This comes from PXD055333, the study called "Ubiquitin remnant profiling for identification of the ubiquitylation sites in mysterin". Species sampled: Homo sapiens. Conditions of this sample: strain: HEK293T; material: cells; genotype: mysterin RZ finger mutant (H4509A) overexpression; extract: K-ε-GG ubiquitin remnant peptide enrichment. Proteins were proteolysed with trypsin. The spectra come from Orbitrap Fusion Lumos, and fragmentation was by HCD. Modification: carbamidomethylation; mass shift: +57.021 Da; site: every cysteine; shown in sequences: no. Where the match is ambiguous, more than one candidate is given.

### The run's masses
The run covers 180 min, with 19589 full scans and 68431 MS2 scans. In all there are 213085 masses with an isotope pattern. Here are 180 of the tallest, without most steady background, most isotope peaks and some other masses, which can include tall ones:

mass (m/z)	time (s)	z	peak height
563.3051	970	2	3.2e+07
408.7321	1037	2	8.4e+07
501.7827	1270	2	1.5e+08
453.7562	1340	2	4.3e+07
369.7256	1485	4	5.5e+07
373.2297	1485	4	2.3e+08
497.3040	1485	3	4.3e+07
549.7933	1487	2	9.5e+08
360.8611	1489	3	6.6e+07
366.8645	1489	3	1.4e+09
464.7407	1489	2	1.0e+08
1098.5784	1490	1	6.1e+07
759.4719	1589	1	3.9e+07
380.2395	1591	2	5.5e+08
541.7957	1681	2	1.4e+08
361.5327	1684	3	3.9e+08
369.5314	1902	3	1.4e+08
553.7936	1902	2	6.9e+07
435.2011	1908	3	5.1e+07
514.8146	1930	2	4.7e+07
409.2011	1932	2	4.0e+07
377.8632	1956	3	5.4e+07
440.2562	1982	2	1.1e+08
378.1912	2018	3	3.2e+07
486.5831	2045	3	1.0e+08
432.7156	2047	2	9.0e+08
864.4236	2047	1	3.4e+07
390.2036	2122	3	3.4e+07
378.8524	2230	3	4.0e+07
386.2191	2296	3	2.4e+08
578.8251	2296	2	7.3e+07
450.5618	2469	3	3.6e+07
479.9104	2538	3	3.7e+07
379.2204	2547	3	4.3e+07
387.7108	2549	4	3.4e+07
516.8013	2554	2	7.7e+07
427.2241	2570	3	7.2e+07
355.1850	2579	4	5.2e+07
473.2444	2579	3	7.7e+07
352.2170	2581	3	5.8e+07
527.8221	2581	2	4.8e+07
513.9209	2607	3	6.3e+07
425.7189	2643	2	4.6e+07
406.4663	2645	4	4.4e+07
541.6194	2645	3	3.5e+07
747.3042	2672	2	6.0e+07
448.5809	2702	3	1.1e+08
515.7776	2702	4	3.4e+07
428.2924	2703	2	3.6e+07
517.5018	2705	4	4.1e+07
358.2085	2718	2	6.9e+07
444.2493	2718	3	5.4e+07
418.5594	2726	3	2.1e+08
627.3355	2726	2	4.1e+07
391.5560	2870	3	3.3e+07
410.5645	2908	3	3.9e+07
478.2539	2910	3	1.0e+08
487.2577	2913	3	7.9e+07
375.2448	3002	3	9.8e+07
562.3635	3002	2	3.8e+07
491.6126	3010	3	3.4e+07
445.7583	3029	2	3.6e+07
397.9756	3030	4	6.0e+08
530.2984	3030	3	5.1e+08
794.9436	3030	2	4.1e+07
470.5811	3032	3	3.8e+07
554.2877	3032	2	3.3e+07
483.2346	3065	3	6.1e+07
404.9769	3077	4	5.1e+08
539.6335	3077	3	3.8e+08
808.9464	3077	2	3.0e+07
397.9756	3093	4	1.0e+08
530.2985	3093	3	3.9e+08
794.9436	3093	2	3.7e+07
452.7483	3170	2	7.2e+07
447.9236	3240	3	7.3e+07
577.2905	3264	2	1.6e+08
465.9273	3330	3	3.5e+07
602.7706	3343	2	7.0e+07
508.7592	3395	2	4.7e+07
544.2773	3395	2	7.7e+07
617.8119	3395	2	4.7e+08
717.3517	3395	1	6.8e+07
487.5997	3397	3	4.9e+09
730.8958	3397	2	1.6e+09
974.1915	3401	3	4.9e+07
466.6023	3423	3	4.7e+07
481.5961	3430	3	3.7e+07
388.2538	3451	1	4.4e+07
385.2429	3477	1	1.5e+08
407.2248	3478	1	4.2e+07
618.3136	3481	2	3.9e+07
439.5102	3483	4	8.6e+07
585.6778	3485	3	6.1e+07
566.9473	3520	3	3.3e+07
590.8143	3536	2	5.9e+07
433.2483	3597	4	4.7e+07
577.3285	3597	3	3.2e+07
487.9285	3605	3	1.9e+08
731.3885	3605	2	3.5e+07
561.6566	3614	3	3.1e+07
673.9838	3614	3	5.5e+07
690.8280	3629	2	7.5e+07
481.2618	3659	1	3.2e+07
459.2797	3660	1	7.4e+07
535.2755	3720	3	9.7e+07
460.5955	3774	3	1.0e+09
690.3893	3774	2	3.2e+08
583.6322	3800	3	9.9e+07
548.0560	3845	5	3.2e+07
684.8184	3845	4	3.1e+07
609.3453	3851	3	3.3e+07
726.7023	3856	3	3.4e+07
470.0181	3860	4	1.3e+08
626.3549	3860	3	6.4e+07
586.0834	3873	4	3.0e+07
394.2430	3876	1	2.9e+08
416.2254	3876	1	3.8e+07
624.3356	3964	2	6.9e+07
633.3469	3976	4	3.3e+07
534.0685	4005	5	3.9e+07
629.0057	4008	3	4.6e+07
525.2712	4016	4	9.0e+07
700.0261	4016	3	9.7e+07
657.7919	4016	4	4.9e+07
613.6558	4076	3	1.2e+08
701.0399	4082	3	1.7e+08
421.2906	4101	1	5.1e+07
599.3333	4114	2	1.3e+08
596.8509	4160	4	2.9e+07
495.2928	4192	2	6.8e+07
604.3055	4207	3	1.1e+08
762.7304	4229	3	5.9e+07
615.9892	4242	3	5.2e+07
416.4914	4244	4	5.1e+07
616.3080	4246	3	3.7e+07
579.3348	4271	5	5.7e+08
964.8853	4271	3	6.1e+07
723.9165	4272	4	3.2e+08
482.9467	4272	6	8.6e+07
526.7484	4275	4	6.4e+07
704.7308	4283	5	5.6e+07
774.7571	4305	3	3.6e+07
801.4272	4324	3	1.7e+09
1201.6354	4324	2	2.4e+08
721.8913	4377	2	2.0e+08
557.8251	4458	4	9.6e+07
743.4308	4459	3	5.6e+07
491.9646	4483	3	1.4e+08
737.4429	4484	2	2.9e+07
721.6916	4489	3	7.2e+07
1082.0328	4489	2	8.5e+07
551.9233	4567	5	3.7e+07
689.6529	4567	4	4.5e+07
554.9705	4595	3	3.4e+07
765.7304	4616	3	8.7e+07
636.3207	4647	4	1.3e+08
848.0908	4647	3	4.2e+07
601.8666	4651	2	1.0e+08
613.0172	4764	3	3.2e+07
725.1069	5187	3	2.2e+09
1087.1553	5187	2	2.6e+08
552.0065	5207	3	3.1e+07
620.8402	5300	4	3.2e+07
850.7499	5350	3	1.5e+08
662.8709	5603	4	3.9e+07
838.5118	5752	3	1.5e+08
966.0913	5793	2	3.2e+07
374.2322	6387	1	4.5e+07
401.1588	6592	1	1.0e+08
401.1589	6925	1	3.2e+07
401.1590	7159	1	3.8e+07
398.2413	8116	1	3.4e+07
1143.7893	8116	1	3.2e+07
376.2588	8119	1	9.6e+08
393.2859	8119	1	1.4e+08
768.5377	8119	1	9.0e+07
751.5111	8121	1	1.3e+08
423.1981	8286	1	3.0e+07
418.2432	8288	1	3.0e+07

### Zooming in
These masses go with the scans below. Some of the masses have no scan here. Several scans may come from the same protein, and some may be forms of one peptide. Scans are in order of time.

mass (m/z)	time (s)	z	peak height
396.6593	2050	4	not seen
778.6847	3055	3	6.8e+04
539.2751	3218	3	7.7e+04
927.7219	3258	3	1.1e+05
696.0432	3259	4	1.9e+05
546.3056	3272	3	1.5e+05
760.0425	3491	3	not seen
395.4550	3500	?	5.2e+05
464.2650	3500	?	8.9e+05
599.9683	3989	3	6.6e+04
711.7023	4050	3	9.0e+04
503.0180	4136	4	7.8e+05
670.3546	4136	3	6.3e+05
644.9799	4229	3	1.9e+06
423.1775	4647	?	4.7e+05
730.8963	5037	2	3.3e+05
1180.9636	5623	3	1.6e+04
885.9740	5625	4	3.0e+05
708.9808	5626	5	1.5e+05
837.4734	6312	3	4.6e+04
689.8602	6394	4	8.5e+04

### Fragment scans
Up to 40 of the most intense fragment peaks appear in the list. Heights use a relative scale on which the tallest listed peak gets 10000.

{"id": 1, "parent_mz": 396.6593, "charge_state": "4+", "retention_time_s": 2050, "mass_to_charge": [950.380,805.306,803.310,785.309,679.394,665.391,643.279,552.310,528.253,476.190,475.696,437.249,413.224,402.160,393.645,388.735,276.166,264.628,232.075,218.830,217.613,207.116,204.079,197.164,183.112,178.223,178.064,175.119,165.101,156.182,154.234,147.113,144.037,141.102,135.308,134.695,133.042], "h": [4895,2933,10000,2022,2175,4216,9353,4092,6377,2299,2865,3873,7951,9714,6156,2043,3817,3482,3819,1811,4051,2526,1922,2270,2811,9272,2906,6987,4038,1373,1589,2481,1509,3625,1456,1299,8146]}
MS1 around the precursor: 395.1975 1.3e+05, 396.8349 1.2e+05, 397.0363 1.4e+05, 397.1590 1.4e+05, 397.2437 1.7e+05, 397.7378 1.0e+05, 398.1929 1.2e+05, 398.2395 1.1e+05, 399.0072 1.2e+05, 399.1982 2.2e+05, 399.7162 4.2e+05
Proposed sequence: CK[+114.0429]ACFCDDHTR (99%)
Fragment assignments:
  133.042 a1
  175.119 y1
  204.079 AC-CO internal
  207.116 y3^2+
  232.075 AC internal
  264.628 y4^2+
  276.166 y2
  393.645 y6-NH3^2+
  402.160 y6^2+
  413.224 y3
  475.696 y7^2+
  528.253 y4
  643.279 y5
  785.309 y6-H2O
  803.310 y6
  950.380 y7

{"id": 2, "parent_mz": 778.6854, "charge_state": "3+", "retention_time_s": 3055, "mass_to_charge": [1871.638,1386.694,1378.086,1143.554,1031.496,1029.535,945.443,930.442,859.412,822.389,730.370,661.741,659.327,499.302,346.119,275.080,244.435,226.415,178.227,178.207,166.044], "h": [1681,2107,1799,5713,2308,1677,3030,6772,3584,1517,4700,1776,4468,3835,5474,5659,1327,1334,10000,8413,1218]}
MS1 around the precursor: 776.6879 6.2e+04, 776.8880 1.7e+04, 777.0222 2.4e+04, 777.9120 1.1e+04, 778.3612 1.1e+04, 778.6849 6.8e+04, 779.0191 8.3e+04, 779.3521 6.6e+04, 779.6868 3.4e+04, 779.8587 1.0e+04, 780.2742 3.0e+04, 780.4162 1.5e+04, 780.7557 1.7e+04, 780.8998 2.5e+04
Proposed sequence: NCAVSCAGEK[+114.0429]GGVAEACPNIR (99%)
Fragment assignments:
  275.080 b2
  346.119 b3
  499.302 y4
  659.327 y5
  730.370 y6
  859.412 y7
  930.442 y8
  945.443 y17^2+
  1029.535 y9
  1143.554 y11

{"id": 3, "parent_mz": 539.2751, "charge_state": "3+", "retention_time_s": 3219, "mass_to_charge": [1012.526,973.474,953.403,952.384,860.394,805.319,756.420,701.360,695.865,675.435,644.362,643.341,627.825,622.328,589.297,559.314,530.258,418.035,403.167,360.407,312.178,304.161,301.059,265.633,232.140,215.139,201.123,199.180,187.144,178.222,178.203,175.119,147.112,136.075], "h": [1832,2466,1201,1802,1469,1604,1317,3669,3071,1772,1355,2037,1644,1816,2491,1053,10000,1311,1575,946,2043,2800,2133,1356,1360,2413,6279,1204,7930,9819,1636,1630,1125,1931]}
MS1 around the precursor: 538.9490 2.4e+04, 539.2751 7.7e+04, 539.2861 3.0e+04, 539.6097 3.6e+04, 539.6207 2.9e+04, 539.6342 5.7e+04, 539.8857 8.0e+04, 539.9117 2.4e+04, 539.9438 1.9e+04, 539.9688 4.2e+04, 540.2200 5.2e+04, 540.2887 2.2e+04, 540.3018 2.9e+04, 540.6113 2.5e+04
Proposed sequence: TLNK[+114.0429]CEILPEER (99%)
Fragment assignments:
  175.119 y1
  187.144 a2
  215.139 b2
  265.633 y4^2+
  304.161 y2
  403.167 CEI internal
  530.258 y4
  643.341 y5
  756.420 y6
  860.394 b6
  973.474 b7

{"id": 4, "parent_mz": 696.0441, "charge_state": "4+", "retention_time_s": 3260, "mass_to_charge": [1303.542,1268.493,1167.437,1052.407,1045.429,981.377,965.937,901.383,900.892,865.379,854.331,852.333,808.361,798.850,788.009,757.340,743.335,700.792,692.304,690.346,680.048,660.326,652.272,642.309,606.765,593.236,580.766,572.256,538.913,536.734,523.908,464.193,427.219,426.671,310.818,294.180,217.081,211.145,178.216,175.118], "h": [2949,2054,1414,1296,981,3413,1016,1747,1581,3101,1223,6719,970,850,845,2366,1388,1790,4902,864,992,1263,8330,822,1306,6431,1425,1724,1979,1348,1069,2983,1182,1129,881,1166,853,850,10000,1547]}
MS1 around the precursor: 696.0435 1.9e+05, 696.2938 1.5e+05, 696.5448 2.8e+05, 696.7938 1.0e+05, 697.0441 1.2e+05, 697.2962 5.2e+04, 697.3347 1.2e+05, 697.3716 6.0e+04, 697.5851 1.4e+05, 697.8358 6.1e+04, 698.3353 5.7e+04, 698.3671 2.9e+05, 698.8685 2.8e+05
Proposed sequence: K[+114.0429]CLSTHACACPLTDAECVECER (99%)
Fragment assignments:
  175.118 y1
  211.145 PL internal
  217.081 TD internal
  426.671 y6^2+
  427.219 PLTD internal
  464.193 y3
  536.734 b8^2+
  538.913 b13^3+
  572.256 b9^2+
  593.236 y4
  652.272 b10^2+
  692.304 y5
  700.792 b11^2+
  757.340 b12^2+
  798.850 b13-H2O^2+
  852.333 y6
  865.379 b14^2+
  900.892 b15^2+
  981.377 y7
  1045.429 b17^2+
  1052.407 y8
  1167.437 y9
  1268.493 y10
  1303.542 b10

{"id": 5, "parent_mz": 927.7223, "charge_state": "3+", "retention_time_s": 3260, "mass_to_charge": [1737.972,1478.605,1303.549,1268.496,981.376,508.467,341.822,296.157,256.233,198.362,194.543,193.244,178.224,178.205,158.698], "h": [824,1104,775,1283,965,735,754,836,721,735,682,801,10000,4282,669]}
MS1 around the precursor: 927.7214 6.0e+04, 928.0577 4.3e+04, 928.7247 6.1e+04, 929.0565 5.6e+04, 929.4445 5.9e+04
Same neutral mass as scan 4, in a different charge state and at about the same time. Recurring here: scan 4's b10, y7 and y10.
Proposed sequence: K[+114.0429]CLSTHACACPLTDAECVECER (60%)
Fragment assignments:
  981.376 y7
  1268.496 y10
  1303.549 b10
  1478.605 y12

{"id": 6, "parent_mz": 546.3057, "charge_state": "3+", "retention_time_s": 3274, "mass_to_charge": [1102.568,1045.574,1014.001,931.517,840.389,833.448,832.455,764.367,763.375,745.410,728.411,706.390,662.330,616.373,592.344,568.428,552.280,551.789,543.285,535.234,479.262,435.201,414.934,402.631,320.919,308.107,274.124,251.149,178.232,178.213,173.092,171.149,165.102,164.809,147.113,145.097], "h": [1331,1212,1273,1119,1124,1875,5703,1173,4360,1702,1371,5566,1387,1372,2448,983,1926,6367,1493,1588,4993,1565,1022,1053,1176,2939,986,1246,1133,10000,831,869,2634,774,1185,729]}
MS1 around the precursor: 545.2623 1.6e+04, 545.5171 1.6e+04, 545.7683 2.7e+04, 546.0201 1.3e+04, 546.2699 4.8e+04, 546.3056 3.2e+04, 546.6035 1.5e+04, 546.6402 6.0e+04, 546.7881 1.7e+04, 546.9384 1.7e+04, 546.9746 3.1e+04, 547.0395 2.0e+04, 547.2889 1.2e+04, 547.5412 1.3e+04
Proposed sequence: HLEVLNVSENK[+114.0429]LK (95%)
Fragment assignments:
  147.113 y1
  251.149 b2
  479.262 b4
  592.344 b5
  616.373 y4
  706.390 b6
  745.410 y5
  832.455 y6
  931.517 y7
  1045.574 y8

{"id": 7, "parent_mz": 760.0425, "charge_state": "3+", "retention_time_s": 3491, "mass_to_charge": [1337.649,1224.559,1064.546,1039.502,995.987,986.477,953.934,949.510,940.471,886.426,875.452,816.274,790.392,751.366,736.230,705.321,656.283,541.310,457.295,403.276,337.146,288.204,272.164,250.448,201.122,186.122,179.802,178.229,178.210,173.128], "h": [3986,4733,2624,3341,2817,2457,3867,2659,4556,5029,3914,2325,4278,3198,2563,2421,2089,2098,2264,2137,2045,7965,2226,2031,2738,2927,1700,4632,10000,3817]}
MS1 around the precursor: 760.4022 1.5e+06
Proposed sequence: EAAQEAVK[+114.0429]LCDSYEIRPGK (90%)
Fragment assignments:
  186.122 y2-H2O
  457.295 y4
  790.392 y12^2+
  875.452 y14^2+
  949.510 y8
  1039.502 y17^2+
  1064.546 y9
  1224.559 y10
  1337.649 y11

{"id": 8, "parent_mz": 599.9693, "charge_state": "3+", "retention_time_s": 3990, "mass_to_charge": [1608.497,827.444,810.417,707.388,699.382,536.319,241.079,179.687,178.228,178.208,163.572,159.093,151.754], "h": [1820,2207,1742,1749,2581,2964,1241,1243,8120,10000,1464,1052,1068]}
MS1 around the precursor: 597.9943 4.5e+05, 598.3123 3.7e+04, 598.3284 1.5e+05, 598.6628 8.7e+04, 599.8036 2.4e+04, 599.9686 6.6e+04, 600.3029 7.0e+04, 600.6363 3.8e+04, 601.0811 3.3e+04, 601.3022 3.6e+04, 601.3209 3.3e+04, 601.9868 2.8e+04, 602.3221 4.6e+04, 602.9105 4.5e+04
Proposed sequence: HDVK[+114.0429]ETFQYTLFR (90%)
Fragment assignments:
  536.319 y4
  699.382 y5
  810.417 y6-NH3
  827.444 y6

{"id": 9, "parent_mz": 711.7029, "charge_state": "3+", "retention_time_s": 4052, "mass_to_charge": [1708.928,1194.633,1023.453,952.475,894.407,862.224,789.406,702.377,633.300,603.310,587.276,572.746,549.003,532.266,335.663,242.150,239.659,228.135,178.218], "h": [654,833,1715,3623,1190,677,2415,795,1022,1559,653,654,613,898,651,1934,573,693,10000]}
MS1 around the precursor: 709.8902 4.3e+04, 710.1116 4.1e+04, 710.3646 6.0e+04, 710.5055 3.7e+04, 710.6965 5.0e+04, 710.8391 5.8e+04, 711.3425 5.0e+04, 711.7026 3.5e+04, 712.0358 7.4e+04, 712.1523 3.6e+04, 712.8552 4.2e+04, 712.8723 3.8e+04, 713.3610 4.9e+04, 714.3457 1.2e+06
Proposed sequence: LQNIIDNQK[+114.0429]YSVADIER (90%)
Fragment assignments:
  242.150 b2
  532.266 y4
  603.310 y5
  702.377 y6
  789.406 y7
  952.475 y8
  1194.633 y9

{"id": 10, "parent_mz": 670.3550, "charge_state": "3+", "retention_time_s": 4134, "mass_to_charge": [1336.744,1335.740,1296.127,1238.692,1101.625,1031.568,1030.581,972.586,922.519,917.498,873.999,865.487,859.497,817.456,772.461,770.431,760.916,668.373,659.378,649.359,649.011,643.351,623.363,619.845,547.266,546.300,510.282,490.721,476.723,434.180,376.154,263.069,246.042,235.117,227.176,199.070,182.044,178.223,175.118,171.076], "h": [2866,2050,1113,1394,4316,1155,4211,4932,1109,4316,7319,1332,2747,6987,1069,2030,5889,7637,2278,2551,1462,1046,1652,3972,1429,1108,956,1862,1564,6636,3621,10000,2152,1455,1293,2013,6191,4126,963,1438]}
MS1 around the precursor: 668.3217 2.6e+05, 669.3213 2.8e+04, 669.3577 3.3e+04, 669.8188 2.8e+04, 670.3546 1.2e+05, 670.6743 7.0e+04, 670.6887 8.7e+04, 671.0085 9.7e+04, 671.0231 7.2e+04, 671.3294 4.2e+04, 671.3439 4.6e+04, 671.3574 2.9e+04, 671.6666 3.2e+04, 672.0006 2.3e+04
Proposed sequence: DM[+15.9949]LLANPHELSLLK[+114.0429]ER (99%)
Fragment assignments:
  175.118 y1
  199.070 b2-CH4SO
  227.176 LL internal
  235.117 PH internal
  263.069 b2
  376.154 b3
  546.300 y3
  619.845 y9^2+
  659.378 y4
  668.373 y10^2+
  760.916 y12^2+
  772.461 y5
  817.456 y13^2+
  859.497 y6
  865.487 y14-NH3^2+
  873.999 y14^2+
  972.586 y7
  1101.625 y8
  1238.692 y9
  1335.740 y10
  1336.744 y10 isotope

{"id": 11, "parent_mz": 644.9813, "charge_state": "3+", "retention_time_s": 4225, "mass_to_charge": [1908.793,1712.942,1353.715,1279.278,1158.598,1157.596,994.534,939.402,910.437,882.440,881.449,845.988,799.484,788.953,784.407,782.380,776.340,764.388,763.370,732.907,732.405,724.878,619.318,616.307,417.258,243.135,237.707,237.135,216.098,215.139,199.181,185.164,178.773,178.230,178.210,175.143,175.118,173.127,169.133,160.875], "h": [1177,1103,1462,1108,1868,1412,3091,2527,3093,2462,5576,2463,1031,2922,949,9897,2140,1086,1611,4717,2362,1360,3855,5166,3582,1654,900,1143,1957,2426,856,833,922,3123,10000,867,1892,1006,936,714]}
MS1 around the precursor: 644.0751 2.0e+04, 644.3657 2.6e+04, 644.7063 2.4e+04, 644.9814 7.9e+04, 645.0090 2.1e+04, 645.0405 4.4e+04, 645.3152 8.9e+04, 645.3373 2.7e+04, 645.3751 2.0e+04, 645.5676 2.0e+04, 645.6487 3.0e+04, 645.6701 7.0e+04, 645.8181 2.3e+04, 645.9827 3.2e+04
Proposed sequence: SQGCFPVYLVYSDK[+114.0429]R (99%)
Fragment assignments:
  175.118 y1
  216.098 b2
  417.258 y2
  619.318 y4
  776.340 b7
  782.380 y5
  881.449 y6
  939.402 b8
  994.534 y7
  1157.596 y8
  1158.598 y8 isotope
  1353.715 y10

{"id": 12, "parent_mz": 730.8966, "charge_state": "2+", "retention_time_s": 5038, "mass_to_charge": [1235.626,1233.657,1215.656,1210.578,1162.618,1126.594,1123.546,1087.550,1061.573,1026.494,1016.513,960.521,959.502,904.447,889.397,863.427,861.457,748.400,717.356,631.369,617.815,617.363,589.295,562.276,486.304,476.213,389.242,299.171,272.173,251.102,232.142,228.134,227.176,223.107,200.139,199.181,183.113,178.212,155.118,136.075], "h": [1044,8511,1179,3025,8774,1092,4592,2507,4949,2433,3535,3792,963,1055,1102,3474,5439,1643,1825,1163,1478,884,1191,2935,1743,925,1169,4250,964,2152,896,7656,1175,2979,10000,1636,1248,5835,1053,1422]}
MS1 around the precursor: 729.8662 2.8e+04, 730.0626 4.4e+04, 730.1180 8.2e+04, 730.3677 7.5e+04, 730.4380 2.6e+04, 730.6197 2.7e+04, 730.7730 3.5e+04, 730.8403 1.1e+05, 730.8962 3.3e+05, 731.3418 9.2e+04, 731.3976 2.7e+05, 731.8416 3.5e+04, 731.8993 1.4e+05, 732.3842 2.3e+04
Proposed sequence: NLATTVTEEILEK (99%)
Fragment assignments:
  199.181 IL-CO internal
  200.139 a2
  227.176 IL internal
  228.134 b2
  299.171 b3
  389.242 y3
  631.369 y5
  861.457 y7
  960.521 y8
  1061.573 y9
  1162.618 y10
  1215.656 y11-H2O
  1233.657 y11

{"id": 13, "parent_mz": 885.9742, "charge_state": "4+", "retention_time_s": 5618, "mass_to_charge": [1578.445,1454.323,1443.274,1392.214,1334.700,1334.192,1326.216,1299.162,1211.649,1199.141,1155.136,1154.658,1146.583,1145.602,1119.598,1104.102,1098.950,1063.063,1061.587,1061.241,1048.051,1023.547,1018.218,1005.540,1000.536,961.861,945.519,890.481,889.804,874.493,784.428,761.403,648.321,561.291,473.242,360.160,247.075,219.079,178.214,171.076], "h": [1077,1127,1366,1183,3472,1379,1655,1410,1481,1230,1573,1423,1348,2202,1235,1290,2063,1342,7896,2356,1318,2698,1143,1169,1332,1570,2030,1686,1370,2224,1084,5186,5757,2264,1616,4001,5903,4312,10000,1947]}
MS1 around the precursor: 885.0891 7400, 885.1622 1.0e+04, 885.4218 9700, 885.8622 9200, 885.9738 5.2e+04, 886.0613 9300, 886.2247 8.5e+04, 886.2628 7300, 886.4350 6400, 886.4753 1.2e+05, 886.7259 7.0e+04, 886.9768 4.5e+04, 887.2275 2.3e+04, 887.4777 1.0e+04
Proposed sequence: DMLLANPHELSLLK[+114.0429]ERNPPLAEALLSGDLEK (90%)
Fragment assignments:
  219.079 a2
  247.075 b2
  360.160 b3
  473.242 b4
  561.291 y5
  648.321 y6
  761.403 y7
  874.493 y8
  889.804 b23^3+
  945.519 y9
  961.861 y25^3+
  1023.547 y27^3+
  1061.241 y28^3+
  1098.950 y29^3+
  1104.102 y19^2+
  1145.602 y11
  1334.192 b23^2+
  1334.700 b12

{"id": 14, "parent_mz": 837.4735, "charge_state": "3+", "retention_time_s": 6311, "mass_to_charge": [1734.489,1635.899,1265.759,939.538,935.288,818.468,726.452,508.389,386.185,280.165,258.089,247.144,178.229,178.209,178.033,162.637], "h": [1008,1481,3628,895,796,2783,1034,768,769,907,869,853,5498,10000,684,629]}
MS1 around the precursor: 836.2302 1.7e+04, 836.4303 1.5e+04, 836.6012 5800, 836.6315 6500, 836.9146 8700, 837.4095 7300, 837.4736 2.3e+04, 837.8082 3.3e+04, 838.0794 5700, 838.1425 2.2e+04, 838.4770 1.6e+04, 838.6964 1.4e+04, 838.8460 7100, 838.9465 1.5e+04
Proposed sequence: VFLDLSSLPCIPLSK[+114.0429]PVELLR (60%)
Fragment assignments:
  247.144 b2
  726.452 y6
  818.468 y13^2+
  1265.759 y10

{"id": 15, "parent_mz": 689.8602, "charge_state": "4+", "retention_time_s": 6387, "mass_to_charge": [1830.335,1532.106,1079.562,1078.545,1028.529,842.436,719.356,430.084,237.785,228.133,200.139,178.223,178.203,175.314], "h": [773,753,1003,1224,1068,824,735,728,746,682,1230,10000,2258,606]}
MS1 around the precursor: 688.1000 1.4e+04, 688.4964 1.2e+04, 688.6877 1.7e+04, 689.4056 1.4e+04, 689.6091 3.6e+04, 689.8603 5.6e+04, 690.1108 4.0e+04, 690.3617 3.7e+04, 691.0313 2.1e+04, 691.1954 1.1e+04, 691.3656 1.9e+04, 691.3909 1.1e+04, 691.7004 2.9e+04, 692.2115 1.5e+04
Proposed sequence: NLATTVTEEILEKSFSEFGK[+114.0429]LER via the M+1 peak (40%); else NLATTVTEEILEK[+114.0429]SFSEFGKLER via the M+1 peak (20%)
Too few site-determining ions to place the modification firmly.
Fragment assignments for the leading candidate:
  200.139 a2
  228.133 b2
  719.356 y17^3+
  842.436 y13^2+
  1078.545 y17^2+
  1079.562 y8

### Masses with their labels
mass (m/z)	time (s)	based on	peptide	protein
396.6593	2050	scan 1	CK[+114.0429]ACFCDDHTR	ZNF330
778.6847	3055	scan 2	NCAVSCAGEK[+114.0429]GGVAEACPNIR	TBCE
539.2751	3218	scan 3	TLNK[+114.0429]CEILPEER	TBCE
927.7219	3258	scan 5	K[+114.0429]CLSTHACACPLTDAECVECER (uncertain)	ZNF330, if the peptide is right
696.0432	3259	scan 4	K[+114.0429]CLSTHACACPLTDAECVECER	ZNF330
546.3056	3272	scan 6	HLEVLNVSENK[+114.0429]LK	TBCE
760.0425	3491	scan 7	EAAQEAVK[+114.0429]LCDSYEIRPGK	HNRNPR
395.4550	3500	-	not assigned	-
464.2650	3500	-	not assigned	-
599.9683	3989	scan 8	HDVK[+114.0429]ETFQYTLFR	PRMT9
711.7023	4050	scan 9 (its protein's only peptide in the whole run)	LQNIIDNQK[+114.0429]YSVADIER	NDC80 (rests on one peptide)
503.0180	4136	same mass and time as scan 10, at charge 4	DM[+15.9949]LLANPHELSLLK[+114.0429]ER	DDI2
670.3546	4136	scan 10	DM[+15.9949]LLANPHELSLLK[+114.0429]ER	DDI2
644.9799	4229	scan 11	SQGCFPVYLVYSDK[+114.0429]R	NISCH
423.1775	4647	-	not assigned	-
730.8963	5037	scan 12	NLATTVTEEILEK	HNRNPR
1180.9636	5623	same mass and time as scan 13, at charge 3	DMLLANPHELSLLK[+114.0429]ERNPPLAEALLSGDLEK	DDI2
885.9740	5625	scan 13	DMLLANPHELSLLK[+114.0429]ERNPPLAEALLSGDLEK	DDI2
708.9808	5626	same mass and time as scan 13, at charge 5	DMLLANPHELSLLK[+114.0429]ERNPPLAEALLSGDLEK	DDI2
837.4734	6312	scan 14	VFLDLSSLPCIPLSK[+114.0429]PVELLR (uncertain)	PRMT9, if the peptide is right
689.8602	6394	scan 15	NLATTVTEEILEKSFSEFGK[+114.0429]LER via the M+1 peak (only a guess)	HNRNPR, if the peptide is right

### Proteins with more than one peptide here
- Scans 1 and 4: 2 peptides of Zinc finger protein 330 (ZNF330, Q9Y3S2). These scans cover residues 113-134 and 189-199 of its 320 residues. Scan 5 may belong here too.
- Scans 2, 3 and 6: 3 peptides of Tubulin-specific chaperone E (TBCE, Q15813). These scans cover residues 136-156, 180-192 and 367-378 of its 527 residues.
- Scans 7 and 12: 2 peptides of Heterogeneous nuclear ribonucleoprotein R (HNRNPR, O43390). These scans cover residues 217-235 and 347-359 of its 633 residues. Scan 15 may belong here too.
- Scans 10 and 13: 2 peptides of Protein DDI1 homolog 2 (DDI2, Q5TDH0). These scans cover residues 140-170 of its 399 residues.